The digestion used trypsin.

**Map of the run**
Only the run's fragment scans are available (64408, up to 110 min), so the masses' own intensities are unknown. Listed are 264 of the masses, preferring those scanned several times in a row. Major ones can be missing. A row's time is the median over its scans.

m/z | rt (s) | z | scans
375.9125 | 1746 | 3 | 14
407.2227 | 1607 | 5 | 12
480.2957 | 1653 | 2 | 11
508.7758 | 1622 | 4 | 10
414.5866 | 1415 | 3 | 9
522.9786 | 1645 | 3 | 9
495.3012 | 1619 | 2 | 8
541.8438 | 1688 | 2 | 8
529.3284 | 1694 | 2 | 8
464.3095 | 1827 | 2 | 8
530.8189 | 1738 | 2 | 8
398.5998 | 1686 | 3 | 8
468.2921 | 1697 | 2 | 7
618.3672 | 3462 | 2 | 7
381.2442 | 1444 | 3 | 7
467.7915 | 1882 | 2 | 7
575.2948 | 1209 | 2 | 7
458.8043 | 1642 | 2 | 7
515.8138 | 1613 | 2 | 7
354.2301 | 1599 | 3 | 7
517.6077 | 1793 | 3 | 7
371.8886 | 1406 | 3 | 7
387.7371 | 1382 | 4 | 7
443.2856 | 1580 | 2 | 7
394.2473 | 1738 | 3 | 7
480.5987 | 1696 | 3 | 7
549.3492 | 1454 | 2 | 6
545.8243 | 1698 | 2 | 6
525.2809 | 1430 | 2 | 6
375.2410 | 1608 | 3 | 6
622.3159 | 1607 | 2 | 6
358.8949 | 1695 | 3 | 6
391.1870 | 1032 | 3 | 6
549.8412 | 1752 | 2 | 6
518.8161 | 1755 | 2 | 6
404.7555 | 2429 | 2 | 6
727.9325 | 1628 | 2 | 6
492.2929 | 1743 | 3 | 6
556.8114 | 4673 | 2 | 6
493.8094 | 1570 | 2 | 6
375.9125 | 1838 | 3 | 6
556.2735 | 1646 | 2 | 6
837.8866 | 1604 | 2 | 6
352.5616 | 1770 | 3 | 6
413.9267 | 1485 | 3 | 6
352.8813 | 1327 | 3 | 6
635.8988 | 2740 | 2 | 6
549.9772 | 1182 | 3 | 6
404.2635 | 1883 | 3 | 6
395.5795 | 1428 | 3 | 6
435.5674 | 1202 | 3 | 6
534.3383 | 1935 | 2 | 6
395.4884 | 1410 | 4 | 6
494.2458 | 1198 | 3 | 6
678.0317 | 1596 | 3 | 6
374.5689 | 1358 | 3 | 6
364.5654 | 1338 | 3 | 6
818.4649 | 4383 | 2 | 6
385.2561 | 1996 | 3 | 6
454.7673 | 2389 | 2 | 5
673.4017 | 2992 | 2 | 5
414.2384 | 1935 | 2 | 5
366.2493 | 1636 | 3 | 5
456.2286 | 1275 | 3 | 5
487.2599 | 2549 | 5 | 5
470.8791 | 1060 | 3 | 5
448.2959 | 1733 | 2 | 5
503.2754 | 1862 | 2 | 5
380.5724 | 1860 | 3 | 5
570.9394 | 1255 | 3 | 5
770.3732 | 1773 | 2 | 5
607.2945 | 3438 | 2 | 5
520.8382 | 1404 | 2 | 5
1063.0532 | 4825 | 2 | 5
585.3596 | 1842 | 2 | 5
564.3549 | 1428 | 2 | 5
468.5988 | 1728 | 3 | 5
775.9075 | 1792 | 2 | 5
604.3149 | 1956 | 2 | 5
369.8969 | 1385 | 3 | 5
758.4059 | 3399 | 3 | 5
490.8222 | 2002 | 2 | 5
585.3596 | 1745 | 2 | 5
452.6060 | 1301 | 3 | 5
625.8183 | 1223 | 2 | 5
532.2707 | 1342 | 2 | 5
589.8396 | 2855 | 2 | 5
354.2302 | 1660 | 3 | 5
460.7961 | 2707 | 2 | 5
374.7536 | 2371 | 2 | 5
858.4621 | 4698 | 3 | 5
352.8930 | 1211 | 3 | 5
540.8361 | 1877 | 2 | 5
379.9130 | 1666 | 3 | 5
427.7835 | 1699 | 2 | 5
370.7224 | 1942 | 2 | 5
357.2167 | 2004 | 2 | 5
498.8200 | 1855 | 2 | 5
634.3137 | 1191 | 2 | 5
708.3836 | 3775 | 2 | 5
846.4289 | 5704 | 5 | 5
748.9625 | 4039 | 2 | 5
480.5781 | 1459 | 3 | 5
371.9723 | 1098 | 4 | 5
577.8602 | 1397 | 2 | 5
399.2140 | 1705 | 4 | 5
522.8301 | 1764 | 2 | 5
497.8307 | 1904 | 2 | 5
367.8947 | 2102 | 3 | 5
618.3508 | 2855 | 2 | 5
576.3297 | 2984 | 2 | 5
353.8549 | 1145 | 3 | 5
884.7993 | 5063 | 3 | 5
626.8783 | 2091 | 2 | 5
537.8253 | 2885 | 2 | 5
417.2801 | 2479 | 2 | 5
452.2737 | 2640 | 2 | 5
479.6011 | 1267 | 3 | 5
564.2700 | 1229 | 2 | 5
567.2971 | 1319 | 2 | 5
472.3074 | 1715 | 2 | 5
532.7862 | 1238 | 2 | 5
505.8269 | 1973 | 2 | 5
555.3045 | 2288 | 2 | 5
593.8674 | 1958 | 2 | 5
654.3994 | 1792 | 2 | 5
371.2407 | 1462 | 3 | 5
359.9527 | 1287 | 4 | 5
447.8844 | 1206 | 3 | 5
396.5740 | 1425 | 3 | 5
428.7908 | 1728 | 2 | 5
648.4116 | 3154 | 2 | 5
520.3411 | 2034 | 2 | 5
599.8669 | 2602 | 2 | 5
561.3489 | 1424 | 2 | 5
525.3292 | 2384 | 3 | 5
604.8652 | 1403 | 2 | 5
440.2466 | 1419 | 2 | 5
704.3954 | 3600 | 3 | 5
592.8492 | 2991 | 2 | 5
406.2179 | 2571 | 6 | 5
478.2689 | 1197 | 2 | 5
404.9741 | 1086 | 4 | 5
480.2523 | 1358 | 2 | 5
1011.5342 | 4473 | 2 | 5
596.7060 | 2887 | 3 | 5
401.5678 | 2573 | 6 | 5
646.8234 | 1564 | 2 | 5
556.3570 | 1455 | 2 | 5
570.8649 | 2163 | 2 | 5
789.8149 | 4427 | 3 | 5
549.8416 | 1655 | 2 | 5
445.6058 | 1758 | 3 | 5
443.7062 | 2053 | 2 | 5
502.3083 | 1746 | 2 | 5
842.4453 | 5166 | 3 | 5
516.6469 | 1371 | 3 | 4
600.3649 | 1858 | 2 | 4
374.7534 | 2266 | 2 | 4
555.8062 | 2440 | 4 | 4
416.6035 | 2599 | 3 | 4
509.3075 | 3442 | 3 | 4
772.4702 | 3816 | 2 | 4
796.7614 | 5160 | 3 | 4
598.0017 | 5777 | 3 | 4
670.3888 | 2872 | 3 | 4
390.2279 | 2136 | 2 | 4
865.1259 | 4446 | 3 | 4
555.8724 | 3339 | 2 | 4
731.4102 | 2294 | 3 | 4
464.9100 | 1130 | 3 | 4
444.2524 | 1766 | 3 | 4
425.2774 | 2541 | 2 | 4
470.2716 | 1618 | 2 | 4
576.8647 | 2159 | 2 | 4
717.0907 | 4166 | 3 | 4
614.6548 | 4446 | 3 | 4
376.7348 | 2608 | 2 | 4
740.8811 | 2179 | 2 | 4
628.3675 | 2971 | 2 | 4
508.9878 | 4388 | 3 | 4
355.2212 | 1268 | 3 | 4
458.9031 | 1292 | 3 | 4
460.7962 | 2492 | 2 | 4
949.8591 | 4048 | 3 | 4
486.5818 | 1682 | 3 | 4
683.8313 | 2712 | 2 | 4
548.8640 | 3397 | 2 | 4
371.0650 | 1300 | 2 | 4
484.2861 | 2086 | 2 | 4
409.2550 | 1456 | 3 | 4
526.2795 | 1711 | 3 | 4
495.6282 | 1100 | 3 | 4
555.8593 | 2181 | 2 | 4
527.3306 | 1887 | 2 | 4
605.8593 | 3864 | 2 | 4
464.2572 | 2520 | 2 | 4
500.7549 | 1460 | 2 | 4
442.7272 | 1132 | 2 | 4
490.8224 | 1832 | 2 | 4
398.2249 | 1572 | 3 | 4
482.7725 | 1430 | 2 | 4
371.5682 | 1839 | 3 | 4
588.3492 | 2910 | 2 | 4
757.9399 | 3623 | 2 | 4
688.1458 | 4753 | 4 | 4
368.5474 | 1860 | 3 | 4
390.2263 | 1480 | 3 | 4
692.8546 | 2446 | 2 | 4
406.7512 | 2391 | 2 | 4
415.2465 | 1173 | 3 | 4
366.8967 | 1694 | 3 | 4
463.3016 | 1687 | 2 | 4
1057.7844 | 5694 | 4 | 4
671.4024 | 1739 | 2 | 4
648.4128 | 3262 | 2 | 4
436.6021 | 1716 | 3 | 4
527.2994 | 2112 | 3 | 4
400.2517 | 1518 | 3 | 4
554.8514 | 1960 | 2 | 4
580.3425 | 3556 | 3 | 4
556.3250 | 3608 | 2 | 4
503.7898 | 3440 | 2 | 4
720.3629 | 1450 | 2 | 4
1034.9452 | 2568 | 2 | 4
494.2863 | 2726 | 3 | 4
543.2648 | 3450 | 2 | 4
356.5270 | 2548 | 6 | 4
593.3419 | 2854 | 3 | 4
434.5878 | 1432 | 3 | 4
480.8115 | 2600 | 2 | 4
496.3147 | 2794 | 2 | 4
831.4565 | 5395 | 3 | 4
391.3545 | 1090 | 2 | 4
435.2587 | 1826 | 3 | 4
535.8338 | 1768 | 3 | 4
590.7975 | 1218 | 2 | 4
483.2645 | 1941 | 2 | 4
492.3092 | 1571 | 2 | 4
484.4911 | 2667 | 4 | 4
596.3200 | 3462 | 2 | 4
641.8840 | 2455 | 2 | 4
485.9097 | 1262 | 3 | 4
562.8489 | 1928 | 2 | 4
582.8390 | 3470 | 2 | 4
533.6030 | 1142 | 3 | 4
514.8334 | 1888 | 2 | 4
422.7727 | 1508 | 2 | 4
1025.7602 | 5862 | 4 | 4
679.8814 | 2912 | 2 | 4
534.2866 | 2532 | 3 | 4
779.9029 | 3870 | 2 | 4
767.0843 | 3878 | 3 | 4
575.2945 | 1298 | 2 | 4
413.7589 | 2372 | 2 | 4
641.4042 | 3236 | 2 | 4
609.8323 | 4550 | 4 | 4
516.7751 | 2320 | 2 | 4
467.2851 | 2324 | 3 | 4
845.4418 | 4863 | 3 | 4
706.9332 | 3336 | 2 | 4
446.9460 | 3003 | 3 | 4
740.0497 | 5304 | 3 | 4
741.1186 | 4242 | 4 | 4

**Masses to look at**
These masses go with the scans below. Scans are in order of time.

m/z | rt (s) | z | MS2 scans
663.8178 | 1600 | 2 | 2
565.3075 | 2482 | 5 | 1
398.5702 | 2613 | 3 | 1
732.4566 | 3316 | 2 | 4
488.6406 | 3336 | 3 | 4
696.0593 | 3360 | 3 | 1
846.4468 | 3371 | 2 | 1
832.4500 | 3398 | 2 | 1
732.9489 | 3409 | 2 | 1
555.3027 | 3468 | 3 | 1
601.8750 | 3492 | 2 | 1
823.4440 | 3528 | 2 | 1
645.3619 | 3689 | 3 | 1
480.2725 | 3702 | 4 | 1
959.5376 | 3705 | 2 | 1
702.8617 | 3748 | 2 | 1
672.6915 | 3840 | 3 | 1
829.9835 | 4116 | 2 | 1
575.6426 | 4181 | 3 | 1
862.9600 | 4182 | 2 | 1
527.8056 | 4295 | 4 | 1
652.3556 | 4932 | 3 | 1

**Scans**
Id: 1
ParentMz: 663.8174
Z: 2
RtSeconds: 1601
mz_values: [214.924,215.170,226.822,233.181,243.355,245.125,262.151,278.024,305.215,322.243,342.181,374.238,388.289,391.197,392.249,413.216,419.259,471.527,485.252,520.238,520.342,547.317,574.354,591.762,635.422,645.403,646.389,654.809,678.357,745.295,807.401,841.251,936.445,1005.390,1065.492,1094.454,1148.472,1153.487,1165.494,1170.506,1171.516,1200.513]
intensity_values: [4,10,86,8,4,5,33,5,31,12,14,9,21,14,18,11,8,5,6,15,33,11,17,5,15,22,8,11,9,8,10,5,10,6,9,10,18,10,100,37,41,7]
Sequences that fit: {"[TMTpro]-NQMEEESR": "near certain, 99%"}
Annotation: 262.151 is y2 | 391.197 is y3 | 520.238 is y4 | 419.259 is b1 | 547.317 is b2 | 678.357 is b3 | 807.401 is b4 | 936.445 is b5 | 1065.492 is b6 | 245.125 is y2-NH3 | 654.809 is precursor-H2O^2+ | 305.215 is whole tag

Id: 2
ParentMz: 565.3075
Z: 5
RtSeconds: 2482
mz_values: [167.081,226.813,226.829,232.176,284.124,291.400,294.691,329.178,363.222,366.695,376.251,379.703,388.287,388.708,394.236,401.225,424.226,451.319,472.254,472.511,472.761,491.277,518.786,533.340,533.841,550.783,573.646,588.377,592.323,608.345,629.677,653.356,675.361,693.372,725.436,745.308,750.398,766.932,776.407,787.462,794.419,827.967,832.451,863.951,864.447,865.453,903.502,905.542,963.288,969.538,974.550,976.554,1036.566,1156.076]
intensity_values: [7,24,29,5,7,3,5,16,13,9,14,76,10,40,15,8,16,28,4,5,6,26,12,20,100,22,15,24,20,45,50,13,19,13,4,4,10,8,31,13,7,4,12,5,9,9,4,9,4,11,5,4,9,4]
Sequences that fit: {"[TMTpro]-ADTTTAAPADAK[TMTpro]PMM[Oxidation]HHK[TMTpro]": "toss-up, 50%", "[TMTpro]-ADTTTAAPADAK[TMTpro]PM[Oxidation]MHHK[TMTpro]": "toss-up, 50%"}
Positional isomers that this scan does not fully resolve.
Annotation (top candidate): 451.319 is y1 | 588.377 is y2 | 294.691 is y2^2+ | 725.436 is y3 | 363.222 is y3^2+ | 550.783 is y6^2+ | 766.932 is y7^2+ | 573.646 is y9^3+ | 629.677 is y11^3+ | 653.356 is y12^3+ | 376.251 is b1 | 491.277 is b2 | 592.323 is b3 | 693.372 is b4 | 794.419 is b5 | 865.453 is b6 | 1036.566 is y6-CH4SO | 518.786 is y6-CH4SO^2+ | 675.361 is b4-H2O | 776.407 is b5-H2O | 284.124 is internal PAD | 787.462 is internal PADAK[TMTpro]

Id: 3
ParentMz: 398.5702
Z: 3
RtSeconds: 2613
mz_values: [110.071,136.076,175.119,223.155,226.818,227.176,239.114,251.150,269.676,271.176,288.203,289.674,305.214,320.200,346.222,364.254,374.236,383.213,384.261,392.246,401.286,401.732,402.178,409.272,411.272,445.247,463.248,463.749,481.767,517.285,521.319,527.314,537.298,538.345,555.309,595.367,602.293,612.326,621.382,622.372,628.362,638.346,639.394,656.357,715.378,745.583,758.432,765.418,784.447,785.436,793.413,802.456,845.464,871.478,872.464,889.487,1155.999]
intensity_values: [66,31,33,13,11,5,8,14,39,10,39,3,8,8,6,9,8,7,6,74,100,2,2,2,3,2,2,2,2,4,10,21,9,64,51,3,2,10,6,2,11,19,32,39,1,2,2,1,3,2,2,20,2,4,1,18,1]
Sequences that fit: {"[TMTpro]-SYTHIIR": "near certain, 99%"}
Annotation: 175.119 is y1 | 288.203 is y2 | 401.286 is y3 | 538.345 is y4 | 269.676 is y4^2+ | 639.394 is y5 | 320.200 is y5^2+ | 802.456 is y6 | 401.732 is y6^2+ | 392.246 is b1 | 555.309 is b2 | 656.357 is b3 | 793.413 is b4 | 271.176 is y2-NH3 | 384.261 is y3-NH3 | 521.319 is y4-NH3 | 621.382 is y5-H2O | 622.372 is y5-NH3 | 784.447 is y6-H2O | 785.436 is y6-NH3 | 537.298 is b2-H2O | 638.346 is b3-H2O | 364.254 is a1 | 527.314 is a2 | 628.362 is a3 | 765.418 is a4 | 223.155 is internal HI-CO | 227.176 is internal II | 239.114 is internal TH | 251.150 is internal HI | 402.178 is internal YTH | 110.071 is H immonium | 136.076 is Y immonium | 305.214 is whole tag

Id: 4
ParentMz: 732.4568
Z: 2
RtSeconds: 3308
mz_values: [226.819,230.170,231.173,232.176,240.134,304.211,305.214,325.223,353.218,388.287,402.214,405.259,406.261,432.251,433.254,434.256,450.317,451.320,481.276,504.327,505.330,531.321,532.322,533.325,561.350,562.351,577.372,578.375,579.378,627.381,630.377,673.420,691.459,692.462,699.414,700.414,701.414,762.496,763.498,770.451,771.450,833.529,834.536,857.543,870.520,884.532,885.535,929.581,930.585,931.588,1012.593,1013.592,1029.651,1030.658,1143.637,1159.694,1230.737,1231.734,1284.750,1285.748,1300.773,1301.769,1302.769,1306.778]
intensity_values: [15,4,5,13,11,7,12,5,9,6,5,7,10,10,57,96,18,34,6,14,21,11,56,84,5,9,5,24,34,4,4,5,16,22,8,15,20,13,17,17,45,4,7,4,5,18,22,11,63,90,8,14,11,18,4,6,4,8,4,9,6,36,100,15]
Sequences that fit: {"[TMTpro]-EVPAAIQK[TMTpro]": "near certain, 99%"}
Annotation: 451.320 is y1 | 579.378 is y2 | 692.462 is y3 | 763.498 is y4 | 834.536 is y5 | 931.588 is y6 | 1030.658 is y7 | 434.256 is b1 | 533.325 is b2 | 630.377 is b3 | 701.414 is b4 | 885.535 is b6 | 1013.592 is b7 | 562.351 is y2-NH3 | 406.261 is a1 | 505.330 is a2 | 673.420 is a4 | 857.543 is a6 | 240.134 is internal PAA | 353.218 is internal PAAI | 481.276 is internal PAAIQ | 305.214 is whole tag

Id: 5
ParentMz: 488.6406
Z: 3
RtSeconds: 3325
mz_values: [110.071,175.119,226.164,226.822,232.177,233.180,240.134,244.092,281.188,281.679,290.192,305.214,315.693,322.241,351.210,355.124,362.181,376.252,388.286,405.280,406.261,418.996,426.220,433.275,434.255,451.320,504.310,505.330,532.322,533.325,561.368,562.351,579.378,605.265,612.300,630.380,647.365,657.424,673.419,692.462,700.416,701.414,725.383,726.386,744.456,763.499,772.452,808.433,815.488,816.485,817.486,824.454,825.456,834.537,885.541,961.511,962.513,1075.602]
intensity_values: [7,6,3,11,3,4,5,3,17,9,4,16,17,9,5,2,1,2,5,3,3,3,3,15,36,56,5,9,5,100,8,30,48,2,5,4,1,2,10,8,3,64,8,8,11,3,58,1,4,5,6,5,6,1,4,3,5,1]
Same neutral mass as scan 4, in a different charge state and at about the same time. The peaks in common include scan 4's b3, b4, b6, y1, y2, y3, y4 and y5.
Sequences that fit: {"[TMTpro]-EVPAAIQK[TMTpro]": "near certain, 99%"}
Annotation: 451.320 is y1 | 226.164 is y1^2+ | 579.378 is y2 | 290.192 is y2^2+ | 692.462 is y3 | 763.499 is y4 | 834.537 is y5 | 434.255 is b1 | 533.325 is b2 | 630.380 is b3 | 701.414 is b4 | 772.452 is b5 | 885.541 is b6 | 561.368 is y2-H2O | 562.351 is y2-NH3 | 281.679 is y2-NH3^2+ | 406.261 is a1 | 505.330 is a2 | 673.419 is a4 | 744.456 is a5 | 240.134 is internal PAA | 305.214 is whole tag
Probable co-eluting peptide: [TMTpro]-QAQDQLHVLWNHR, 4+, precursor 488.02. Ions: 175.119 is y1 | 426.220 is y3 | 504.310 is b2 | 612.300 is y4 | 725.383 is y5 | 824.454 is y6 | 961.511 is y7

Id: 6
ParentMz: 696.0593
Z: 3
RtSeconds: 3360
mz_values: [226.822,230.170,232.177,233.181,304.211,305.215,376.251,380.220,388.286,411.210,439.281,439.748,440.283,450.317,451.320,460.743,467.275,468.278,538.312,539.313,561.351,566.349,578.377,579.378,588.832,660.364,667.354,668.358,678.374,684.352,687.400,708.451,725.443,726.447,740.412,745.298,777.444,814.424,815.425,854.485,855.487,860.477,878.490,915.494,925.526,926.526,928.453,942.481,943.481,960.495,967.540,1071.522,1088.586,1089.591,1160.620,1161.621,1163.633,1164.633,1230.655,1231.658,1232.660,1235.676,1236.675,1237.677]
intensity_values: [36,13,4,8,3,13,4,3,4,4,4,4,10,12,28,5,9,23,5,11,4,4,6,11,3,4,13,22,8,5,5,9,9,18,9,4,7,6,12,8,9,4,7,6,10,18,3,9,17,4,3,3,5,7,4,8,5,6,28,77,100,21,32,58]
Sequences that fit: {"[TMTpro]-ANSTVTLQGGISSDK[TMTpro]": "very likely, 90%"}
Annotation: 451.320 is y1 | 566.349 is y2 | 740.412 is y4 | 967.540 is y7 | 376.251 is b1 | 678.374 is b4 | 777.444 is b5 | 878.490 is b6 | 660.364 is b4-H2O | 860.477 is b6-H2O | 305.215 is whole tag

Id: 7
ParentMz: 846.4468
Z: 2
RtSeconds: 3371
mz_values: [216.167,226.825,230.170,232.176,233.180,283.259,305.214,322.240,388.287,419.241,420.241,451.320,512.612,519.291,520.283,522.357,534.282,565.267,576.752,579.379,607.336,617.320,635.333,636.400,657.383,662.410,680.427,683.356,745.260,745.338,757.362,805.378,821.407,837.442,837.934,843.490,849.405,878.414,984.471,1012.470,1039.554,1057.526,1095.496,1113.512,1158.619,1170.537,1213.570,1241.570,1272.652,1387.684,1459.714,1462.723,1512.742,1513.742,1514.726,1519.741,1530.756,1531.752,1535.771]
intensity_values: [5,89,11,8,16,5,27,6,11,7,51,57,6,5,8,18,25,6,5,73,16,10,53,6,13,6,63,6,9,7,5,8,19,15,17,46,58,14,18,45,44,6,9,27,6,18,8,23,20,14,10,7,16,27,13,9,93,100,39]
Sequences that fit: no peptide assigned

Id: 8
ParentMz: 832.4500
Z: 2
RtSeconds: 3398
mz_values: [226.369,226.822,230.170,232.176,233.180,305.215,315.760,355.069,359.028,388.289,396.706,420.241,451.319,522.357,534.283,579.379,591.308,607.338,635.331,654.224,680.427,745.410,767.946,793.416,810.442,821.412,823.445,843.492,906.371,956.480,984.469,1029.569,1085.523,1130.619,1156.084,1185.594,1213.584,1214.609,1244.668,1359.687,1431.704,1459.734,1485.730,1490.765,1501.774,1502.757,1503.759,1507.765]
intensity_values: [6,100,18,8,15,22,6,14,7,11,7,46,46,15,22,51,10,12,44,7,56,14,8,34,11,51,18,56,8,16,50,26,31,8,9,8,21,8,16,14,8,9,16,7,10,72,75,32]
Sequences that fit: {"[TMTpro]-DNTWYTGAK[TMTpro]": "near certain, 99%"}
Annotation: 451.319 is y1 | 522.357 is y2 | 579.379 is y3 | 680.427 is y4 | 843.492 is y5 | 1029.569 is y6 | 1130.619 is y7 | 1244.668 is y8 | 420.241 is b1 | 534.283 is b2 | 635.331 is b3 | 821.412 is b4 | 984.469 is b5 | 1085.523 is b6 | 1213.584 is b8 | 607.338 is a3 | 793.416 is a4 | 956.480 is a5 | 1185.594 is a8 | 823.445 is precursor-H2O^2+ | 305.215 is whole tag

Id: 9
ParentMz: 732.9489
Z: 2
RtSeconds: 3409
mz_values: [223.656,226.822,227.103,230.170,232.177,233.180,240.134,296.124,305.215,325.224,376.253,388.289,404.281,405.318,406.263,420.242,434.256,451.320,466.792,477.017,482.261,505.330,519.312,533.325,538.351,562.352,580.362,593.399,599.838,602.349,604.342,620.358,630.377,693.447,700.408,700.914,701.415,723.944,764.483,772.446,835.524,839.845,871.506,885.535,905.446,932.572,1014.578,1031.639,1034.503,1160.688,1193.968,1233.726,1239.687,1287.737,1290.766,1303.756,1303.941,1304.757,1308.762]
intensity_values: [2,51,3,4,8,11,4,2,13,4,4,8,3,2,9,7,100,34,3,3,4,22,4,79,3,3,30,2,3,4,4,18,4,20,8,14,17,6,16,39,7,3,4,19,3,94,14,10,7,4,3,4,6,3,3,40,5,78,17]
Compared with scan 5, the neutral mass is about 0.98 Da heavier. Recurring here: that scan's b1, b2, b3, b4, b5, b6 and y1. Shifted by that mass: scan 5's y2 to 580.362, y3 to 693.447, y4 to 764.483, y5 to 835.524.
Sequences that fit: {"[TMTpro]-EVPAAIQ[Deamidated]K[TMTpro]": "near certain, 99%"}
Annotation: 451.320 is y1 | 580.362 is y2 | 693.447 is y3 | 764.483 is y4 | 835.524 is y5 | 932.572 is y6 | 466.792 is y6^2+ | 1031.639 is y7 | 434.256 is b1 | 533.325 is b2 | 630.377 is b3 | 701.415 is b4 | 772.446 is b5 | 885.535 is b6 | 1014.578 is b7 | 562.352 is y2-H2O | 406.263 is a1 | 505.330 is a2 | 723.944 is precursor-H2O^2+ | 240.134 is internal PAA | 482.261 is internal PAAIQ[Deamidated] | 305.215 is whole tag

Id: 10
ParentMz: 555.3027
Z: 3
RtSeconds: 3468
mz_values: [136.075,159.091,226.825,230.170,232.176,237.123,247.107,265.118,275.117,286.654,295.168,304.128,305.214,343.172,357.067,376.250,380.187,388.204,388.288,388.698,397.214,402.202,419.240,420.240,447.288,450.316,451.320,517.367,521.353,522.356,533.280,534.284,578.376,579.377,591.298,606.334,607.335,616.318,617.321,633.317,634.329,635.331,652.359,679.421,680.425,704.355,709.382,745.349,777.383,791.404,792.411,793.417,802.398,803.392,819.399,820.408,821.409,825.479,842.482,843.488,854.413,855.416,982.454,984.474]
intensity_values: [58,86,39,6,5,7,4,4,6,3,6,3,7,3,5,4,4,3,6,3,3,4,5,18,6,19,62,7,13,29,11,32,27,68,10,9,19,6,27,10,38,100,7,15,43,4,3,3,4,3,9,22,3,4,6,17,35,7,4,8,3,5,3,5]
The same neutral mass as scan 8, at another charge. The peaks in common include scan 8's b3, b4, b5, y1, y2, y3, y4 and y5.
Sequences that fit: {"[TMTpro]-DNTWYTGAK[TMTpro]": "near certain, 99%"}
Annotation: 451.320 is y1 | 522.356 is y2 | 579.377 is y3 | 680.425 is y4 | 843.488 is y5 | 420.240 is b1 | 534.284 is b2 | 635.331 is b3 | 821.409 is b4 | 984.474 is b5 | 825.479 is y5-H2O | 617.321 is b3-H2O | 803.392 is b4-H2O | 607.335 is a3 | 793.417 is a4 | 237.123 is internal YT-CO | 247.107 is internal YT-H2O | 265.118 is internal YT | 136.075 is Y immonium | 159.091 is W immonium | 305.214 is whole tag

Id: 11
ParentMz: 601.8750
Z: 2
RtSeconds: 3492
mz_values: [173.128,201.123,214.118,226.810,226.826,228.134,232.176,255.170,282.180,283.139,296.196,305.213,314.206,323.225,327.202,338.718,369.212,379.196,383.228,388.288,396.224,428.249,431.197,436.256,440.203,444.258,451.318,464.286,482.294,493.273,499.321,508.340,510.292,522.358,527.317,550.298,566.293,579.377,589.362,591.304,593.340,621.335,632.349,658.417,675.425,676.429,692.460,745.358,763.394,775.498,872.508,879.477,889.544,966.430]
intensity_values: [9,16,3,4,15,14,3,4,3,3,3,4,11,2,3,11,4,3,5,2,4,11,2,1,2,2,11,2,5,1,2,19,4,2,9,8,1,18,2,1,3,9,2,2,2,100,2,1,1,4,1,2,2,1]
Sequences that fit: {"SLLNVPAGK[TMTpro]": "near certain, 99%"}
Annotation: 451.318 is y1 | 508.340 is y2 | 579.377 is y3 | 676.429 is y4 | 338.718 is y4^2+ | 775.498 is y5 | 889.544 is y6 | 201.123 is b2 | 314.206 is b3 | 428.249 is b4 | 527.317 is b5 | 658.417 is y4-H2O | 872.508 is y6-NH3 | 296.196 is b3-H2O | 510.292 is b5-NH3 | 173.128 is a2 | 499.321 is a5 | 214.118 is internal NV | 228.134 is internal LN | 327.202 is internal LNV | 305.213 is whole tag

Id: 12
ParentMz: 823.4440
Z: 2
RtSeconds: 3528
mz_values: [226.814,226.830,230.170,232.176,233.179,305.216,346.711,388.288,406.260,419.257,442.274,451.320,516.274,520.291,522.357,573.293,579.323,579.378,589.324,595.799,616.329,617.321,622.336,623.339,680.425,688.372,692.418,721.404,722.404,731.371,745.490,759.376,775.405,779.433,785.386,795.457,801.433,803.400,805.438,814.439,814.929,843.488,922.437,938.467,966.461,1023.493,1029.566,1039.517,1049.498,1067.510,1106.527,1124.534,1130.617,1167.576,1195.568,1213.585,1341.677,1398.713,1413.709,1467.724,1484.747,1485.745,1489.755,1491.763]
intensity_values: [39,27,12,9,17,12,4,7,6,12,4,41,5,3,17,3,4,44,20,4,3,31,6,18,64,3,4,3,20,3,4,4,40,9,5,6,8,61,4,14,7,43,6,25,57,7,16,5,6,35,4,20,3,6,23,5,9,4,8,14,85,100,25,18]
Relative to scan 8, the neutral mass is about 18.01 Da lighter. Shared peaks include scan 8's y1, y2, y3, y4, y5, y6 and y7. Moved by the same mass: that scan's b2 to 516.274, b3 to 617.321, b4 to 803.400, b5 to 966.461, b6 to 1067.510.
Sequences that fit: {"[TMTpro]-D[Dehydrated]NTWYTGAK[TMTpro]": "very likely, 85%"}
Annotation: 451.320 is y1 | 522.357 is y2 | 579.378 is y3 | 680.425 is y4 | 843.488 is y5 | 1029.566 is y6 | 1130.617 is y7 | 516.274 is b2 | 617.321 is b3 | 803.400 is b4 | 966.461 is b5 | 1067.510 is b6 | 1124.534 is b7 | 1195.568 is b8 | 785.386 is b4-H2O | 1049.498 is b6-H2O | 1106.527 is b7-H2O | 589.324 is a3 | 775.405 is a4 | 938.467 is a5 | 1039.517 is a6 | 1167.576 is a8 | 814.439 is precursor-H2O^2+ | 814.929 is precursor-NH3^2+ | 305.216 is whole tag

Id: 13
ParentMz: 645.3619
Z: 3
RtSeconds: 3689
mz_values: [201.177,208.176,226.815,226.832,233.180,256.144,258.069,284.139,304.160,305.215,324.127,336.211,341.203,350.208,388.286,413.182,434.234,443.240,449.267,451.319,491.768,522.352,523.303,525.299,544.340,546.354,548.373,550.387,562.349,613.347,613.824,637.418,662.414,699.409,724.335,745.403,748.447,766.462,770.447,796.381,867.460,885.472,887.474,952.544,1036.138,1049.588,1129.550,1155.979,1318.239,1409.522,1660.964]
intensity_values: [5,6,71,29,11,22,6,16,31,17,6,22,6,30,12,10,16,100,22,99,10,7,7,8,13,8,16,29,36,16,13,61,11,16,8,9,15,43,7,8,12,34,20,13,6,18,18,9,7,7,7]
Sequences that fit: none found

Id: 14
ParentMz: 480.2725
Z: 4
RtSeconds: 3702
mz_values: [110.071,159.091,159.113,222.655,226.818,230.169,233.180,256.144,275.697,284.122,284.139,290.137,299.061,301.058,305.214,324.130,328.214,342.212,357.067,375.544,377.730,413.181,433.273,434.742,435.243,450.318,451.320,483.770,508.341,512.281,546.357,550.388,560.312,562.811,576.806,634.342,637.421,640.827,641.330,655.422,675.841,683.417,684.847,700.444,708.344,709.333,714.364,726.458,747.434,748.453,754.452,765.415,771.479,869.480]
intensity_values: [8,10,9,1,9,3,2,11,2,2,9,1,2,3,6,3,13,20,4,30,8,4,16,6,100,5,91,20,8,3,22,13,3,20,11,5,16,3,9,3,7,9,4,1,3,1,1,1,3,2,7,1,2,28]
Sequences that fit: {"[TMTpro]-QLHADPWESVK[TMTpro]": "near certain, 99%"}
Annotation: 451.320 is y1 | 550.388 is y2 | 275.697 is y2^2+ | 637.421 is y3 | 433.273 is b1 | 546.357 is b2 | 683.417 is b3 | 342.212 is b3^2+ | 754.452 is b4 | 377.730 is b4^2+ | 869.480 is b5 | 435.243 is b5^2+ | 483.770 is b6^2+ | 576.806 is b7^2+ | 641.330 is b8^2+ | 684.847 is b9^2+ | 748.453 is y4-H2O | 675.841 is b9-H2O^2+ | 655.422 is a3 | 726.458 is a4 | 256.144 is internal PW-CO | 284.122 is internal ADP | 284.139 is internal PW | 324.130 is internal HAD | 413.181 is internal PWE | 110.071 is H immonium | 159.091 is W immonium | 305.214 is whole tag

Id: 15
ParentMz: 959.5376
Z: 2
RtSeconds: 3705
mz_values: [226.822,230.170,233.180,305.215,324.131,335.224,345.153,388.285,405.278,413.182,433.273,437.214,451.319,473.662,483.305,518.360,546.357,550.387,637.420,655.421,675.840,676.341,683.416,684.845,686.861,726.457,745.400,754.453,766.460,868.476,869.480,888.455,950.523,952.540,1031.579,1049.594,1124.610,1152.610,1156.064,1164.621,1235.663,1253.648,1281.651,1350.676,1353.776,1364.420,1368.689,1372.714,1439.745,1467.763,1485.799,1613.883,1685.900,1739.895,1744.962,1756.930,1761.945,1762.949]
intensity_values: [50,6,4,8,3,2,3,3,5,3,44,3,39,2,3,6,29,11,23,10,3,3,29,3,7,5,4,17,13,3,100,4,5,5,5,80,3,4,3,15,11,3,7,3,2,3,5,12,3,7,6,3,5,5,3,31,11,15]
Same neutral mass as scan 14, in a different charge state and at about the same time. Recurring here: that scan's b2, b3, b4, b5, b9^2+, y1, y2 and y3.
Sequences that fit: {"[TMTpro]-QLHADPWESVK[TMTpro]": "near certain, 99%"}
Annotation: 451.319 is y1 | 550.387 is y2 | 637.420 is y3 | 766.460 is y4 | 952.540 is y5 | 1049.594 is y6 | 1164.621 is y7 | 1235.663 is y8 | 1372.714 is y9 | 686.861 is y9^2+ | 1485.799 is y10 | 433.273 is b1 | 546.357 is b2 | 683.416 is b3 | 754.453 is b4 | 869.480 is b5 | 1152.610 is b7 | 1281.651 is b8 | 1368.689 is b9 | 684.845 is b9^2+ | 1467.763 is b10 | 1031.579 is y6-H2O | 1350.676 is b9-H2O | 675.840 is b9-H2O^2+ | 405.278 is a1 | 518.360 is a2 | 655.421 is a3 | 726.457 is a4 | 1124.610 is a7 | 950.523 is precursor-H2O^2+ | 324.131 is internal HAD | 413.182 is internal PWE | 437.214 is internal LHAD | 305.215 is whole tag | 676.341 is b9-H2O^2+ iso1

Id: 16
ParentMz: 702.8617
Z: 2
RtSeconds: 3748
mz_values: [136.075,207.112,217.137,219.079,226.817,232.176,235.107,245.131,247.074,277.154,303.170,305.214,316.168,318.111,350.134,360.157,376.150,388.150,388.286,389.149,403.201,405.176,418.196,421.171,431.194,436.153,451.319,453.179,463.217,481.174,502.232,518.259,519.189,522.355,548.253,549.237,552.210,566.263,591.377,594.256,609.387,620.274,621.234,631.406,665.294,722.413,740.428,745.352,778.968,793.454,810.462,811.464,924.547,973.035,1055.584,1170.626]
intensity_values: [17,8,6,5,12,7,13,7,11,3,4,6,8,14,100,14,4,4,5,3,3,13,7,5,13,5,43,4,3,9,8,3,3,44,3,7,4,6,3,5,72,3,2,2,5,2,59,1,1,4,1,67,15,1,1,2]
Sequences that fit: {"YADMLAMSAK[TMTpro]": "near certain, 99%"}
Annotation: 451.319 is y1 | 522.355 is y2 | 609.387 is y3 | 740.428 is y4 | 811.464 is y5 | 924.547 is y6 | 1055.584 is y7 | 235.107 is b2 | 350.134 is b3 | 481.174 is b4 | 594.256 is b5 | 665.294 is b6 | 591.377 is y3-H2O | 722.413 is y4-H2O | 793.454 is y5-H2O | 207.112 is a2 | 453.179 is a4 | 566.263 is a5 | 217.137 is internal ML-CO | 219.079 is internal MS | 245.131 is internal ML | 247.074 is internal DM | 316.168 is internal MLA | 318.111 is internal ADM | 360.157 is internal DML | 403.201 is internal LAMS | 431.194 is internal ADML | 136.075 is Y immonium | 305.214 is whole tag

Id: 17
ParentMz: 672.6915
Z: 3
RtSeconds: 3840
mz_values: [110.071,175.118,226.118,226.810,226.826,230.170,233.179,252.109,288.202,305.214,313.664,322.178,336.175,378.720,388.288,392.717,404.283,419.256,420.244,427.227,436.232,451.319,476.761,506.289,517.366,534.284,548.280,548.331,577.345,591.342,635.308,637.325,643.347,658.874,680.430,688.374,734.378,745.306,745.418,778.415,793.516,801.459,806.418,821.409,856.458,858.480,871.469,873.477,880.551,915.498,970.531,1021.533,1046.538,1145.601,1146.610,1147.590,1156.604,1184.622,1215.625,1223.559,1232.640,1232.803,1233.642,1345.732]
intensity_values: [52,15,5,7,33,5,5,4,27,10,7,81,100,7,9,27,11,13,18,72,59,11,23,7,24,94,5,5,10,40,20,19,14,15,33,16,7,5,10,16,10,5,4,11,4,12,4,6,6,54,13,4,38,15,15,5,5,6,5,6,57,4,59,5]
Sequences that fit: {"[TMTpro]-DNHISVMGGITNAINR": "near certain, 99%"}
Annotation: 175.118 is y1 | 688.374 is y6 | 801.459 is y7 | 858.480 is y8 | 915.498 is y9 | 1046.538 is y10 | 1145.601 is y11 | 1232.640 is y12 | 1345.732 is y13 | 420.244 is b1 | 534.284 is b2 | 336.175 is b3^2+ | 392.717 is b4^2+ | 871.469 is b5 | 436.232 is b5^2+ | 970.531 is b6 | 1215.625 is b9 | 427.227 is b5-H2O^2+ | 476.761 is b6-H2O^2+ | 506.289 is a2 | 643.347 is a3 | 252.109 is internal NH | 110.071 is H immonium | 305.214 is whole tag | 1146.610 is y11 iso1 | 1233.642 is y12 iso1

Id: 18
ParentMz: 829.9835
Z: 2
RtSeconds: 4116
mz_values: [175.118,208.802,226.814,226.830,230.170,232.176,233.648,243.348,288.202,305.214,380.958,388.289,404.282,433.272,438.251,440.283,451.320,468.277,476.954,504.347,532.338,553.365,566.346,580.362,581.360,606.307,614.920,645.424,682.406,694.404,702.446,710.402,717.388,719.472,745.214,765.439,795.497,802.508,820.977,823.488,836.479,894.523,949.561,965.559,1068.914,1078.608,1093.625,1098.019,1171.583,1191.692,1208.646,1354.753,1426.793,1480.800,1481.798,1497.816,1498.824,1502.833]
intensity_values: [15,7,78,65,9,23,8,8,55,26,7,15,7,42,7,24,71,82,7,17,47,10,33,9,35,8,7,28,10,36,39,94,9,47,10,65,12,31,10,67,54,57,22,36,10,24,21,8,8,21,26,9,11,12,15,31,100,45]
Sequences that fit: {"[TMTpro]-YLELAAQDK[TMTpro]": "near certain, 99%"}
Annotation: 451.320 is y1 | 566.346 is y2 | 694.404 is y3 | 765.439 is y4 | 836.479 is y5 | 949.561 is y6 | 1078.608 is y7 | 1191.692 is y8 | 468.277 is b1 | 581.360 is b2 | 710.402 is b3 | 823.488 is b4 | 894.523 is b5 | 965.559 is b6 | 1093.625 is b7 | 1208.646 is b8 | 440.283 is a1 | 553.365 is a2 | 682.406 is a3 | 795.497 is a4 | 820.977 is precursor-H2O^2+ | 305.214 is whole tag

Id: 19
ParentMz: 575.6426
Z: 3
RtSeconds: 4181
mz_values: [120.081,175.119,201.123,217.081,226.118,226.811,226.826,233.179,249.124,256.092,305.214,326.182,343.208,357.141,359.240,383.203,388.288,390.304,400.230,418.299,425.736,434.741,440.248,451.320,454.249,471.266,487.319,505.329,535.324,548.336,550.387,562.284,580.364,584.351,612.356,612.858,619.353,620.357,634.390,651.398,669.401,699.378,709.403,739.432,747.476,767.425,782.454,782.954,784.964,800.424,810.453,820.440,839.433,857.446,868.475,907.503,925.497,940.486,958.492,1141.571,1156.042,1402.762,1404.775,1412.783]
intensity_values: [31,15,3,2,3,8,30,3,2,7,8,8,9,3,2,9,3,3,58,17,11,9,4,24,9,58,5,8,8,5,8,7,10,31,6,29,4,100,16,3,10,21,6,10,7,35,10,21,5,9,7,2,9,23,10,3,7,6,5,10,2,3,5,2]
Sequences that fit: {"[TMTpro]-LSDFTGTDLAGPAR": "near certain, 99%"}
Annotation: 175.119 is y1 | 343.208 is y3 | 400.230 is y4 | 471.266 is y5 | 584.351 is y6 | 699.378 is y7 | 800.424 is y8 | 857.446 is y9 | 958.492 is y10 | 418.299 is b1 | 505.329 is b2 | 620.357 is b3 | 767.425 is b4 | 868.475 is b5 | 925.497 is b6 | 1141.571 is b8 | 326.182 is y3-NH3 | 383.203 is y4-NH3 | 839.433 is y9-H2O | 940.486 is y10-H2O | 487.319 is b2-H2O | 390.304 is a1 | 739.432 is a4 | 217.081 is internal TD | 226.118 is internal AGP | 249.124 is internal FT | 120.081 is F immonium | 305.214 is whole tag

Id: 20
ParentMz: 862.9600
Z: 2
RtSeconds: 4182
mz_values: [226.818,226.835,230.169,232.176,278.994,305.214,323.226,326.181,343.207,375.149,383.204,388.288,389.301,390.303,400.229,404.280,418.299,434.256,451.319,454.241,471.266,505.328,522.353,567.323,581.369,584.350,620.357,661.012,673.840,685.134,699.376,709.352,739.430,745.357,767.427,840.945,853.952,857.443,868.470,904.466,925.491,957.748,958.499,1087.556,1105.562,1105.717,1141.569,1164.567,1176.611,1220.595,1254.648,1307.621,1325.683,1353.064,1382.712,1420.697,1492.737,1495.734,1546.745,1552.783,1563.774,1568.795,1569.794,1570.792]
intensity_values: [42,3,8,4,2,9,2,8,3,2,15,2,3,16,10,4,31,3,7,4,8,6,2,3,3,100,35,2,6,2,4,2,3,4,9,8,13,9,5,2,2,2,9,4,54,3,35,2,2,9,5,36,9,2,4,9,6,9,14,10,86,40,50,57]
Same neutral mass as scan 19, at another charge and at about the same time. Shared peaks include that scan's b8, y3, y4, y5, y6, y7, y9 and y10.
Sequences that fit: {"[TMTpro]-LSDFTGTDLAGPAR": "near certain, 99%"}
Annotation: 343.207 is y3 | 400.229 is y4 | 471.266 is y5 | 584.350 is y6 | 699.376 is y7 | 857.443 is y9 | 958.499 is y10 | 1105.562 is y11 | 1220.595 is y12 | 1307.621 is y13 | 418.299 is b1 | 505.328 is b2 | 620.357 is b3 | 767.427 is b4 | 868.470 is b5 | 925.491 is b6 | 1141.569 is b8 | 1254.648 is b9 | 1325.683 is b10 | 1382.712 is b11 | 326.181 is y3-NH3 | 383.204 is y4-NH3 | 454.241 is y5-NH3 | 567.323 is y6-NH3 | 1087.556 is y11-H2O | 390.303 is a1 | 739.430 is a4 | 853.952 is precursor-H2O^2+ | 375.149 is internal TGTD | 305.214 is whole tag

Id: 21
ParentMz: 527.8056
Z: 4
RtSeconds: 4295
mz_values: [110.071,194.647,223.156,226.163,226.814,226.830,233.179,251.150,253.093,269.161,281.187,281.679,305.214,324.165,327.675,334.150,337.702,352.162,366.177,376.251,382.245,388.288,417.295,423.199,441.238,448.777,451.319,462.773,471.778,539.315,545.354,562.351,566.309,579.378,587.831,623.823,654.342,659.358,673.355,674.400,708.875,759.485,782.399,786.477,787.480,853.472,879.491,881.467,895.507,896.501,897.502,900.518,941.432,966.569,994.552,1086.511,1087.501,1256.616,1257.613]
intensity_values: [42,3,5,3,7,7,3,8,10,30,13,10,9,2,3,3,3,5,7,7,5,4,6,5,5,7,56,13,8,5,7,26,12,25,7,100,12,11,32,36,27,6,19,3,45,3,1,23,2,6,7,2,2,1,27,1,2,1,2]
Sequences that fit: {"[TMTpro]-AYDQVLHDVAIQK[TMTpro]": "near certain, 99%"}
Annotation: 451.319 is y1 | 226.163 is y1^2+ | 579.378 is y2 | 376.251 is b1 | 539.315 is b2 | 654.342 is b3 | 782.399 is b4 | 881.467 is b5 | 994.552 is b6 | 566.309 is b7^2+ | 623.823 is b8^2+ | 673.355 is b9^2+ | 708.875 is b10^2+ | 562.351 is y2-NH3 | 281.679 is y2-NH3^2+ | 853.472 is a5 | 223.156 is internal LH-CO | 251.150 is internal LH | 253.093 is internal HD | 352.162 is internal HDV | 366.177 is internal LHD | 423.199 is internal HDVA | 110.071 is H immonium | 305.214 is whole tag

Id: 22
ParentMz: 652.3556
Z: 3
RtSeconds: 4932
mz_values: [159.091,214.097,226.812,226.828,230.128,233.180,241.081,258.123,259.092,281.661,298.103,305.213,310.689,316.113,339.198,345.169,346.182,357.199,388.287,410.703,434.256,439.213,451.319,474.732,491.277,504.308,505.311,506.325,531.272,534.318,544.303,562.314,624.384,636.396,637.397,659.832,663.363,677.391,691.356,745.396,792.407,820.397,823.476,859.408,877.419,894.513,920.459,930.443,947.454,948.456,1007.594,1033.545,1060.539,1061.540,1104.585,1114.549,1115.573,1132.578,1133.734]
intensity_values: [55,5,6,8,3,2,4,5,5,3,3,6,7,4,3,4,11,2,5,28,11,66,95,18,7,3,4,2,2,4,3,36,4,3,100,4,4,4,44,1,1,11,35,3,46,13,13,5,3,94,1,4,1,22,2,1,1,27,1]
Sequences that fit: {"[TMTpro]-EGAEEGALAWWK[TMTpro]": "near certain, 99%"}
Annotation: 451.319 is y1 | 637.397 is y2 | 823.476 is y3 | 894.513 is y4 | 1007.594 is y5 | 434.256 is b1 | 491.277 is b2 | 562.314 is b3 | 691.356 is b4 | 820.397 is b5 | 877.419 is b6 | 948.456 is b7 | 1061.540 is b8 | 1132.578 is b9 | 310.689 is y2-NH3^2+ | 544.303 is b3-H2O | 859.408 is b6-H2O | 930.443 is b7-H2O | 534.318 is a3 | 663.363 is a4 | 792.407 is a5 | 920.459 is a7 | 1033.545 is a8 | 1104.585 is a9 | 230.128 is internal AW-CO | 241.081 is internal EE-H2O | 258.123 is internal AW | 259.092 is internal EE | 298.103 is internal EEG-H2O | 316.113 is internal EEG | 159.091 is W immonium | 305.213 is whole tag

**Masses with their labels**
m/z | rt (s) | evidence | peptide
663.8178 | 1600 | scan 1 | [TMTpro]-NQMEEESR
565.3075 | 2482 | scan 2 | [TMTpro]-ADTTTAAPADAK[TMTpro]PMM[Oxidation]HHK[TMTpro] (site uncertain)
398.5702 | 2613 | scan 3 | [TMTpro]-SYTHIIR
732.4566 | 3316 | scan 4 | [TMTpro]-EVPAAIQK[TMTpro]
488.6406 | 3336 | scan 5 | [TMTpro]-EVPAAIQK[TMTpro]
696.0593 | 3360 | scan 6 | [TMTpro]-ANSTVTLQGGISSDK[TMTpro]
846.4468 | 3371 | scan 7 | unassigned
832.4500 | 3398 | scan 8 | [TMTpro]-DNTWYTGAK[TMTpro]
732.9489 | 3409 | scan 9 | [TMTpro]-EVPAAIQ[Deamidated]K[TMTpro]
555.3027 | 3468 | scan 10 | [TMTpro]-DNTWYTGAK[TMTpro]
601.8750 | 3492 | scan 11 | SLLNVPAGK[TMTpro]
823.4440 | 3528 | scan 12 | [TMTpro]-D[Dehydrated]NTWYTGAK[TMTpro]
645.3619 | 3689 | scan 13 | unassigned
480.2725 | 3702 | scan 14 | [TMTpro]-QLHADPWESVK[TMTpro]
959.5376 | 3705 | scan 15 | [TMTpro]-QLHADPWESVK[TMTpro]
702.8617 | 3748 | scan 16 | YADMLAMSAK[TMTpro]
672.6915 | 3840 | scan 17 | [TMTpro]-DNHISVMGGITNAINR
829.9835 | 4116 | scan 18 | [TMTpro]-YLELAAQDK[TMTpro]
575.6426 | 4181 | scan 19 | [TMTpro]-LSDFTGTDLAGPAR
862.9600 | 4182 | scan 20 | [TMTpro]-LSDFTGTDLAGPAR
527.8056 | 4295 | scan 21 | [TMTpro]-AYDQVLHDVAIQK[TMTpro]
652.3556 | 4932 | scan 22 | [TMTpro]-EGAEEGALAWWK[TMTpro]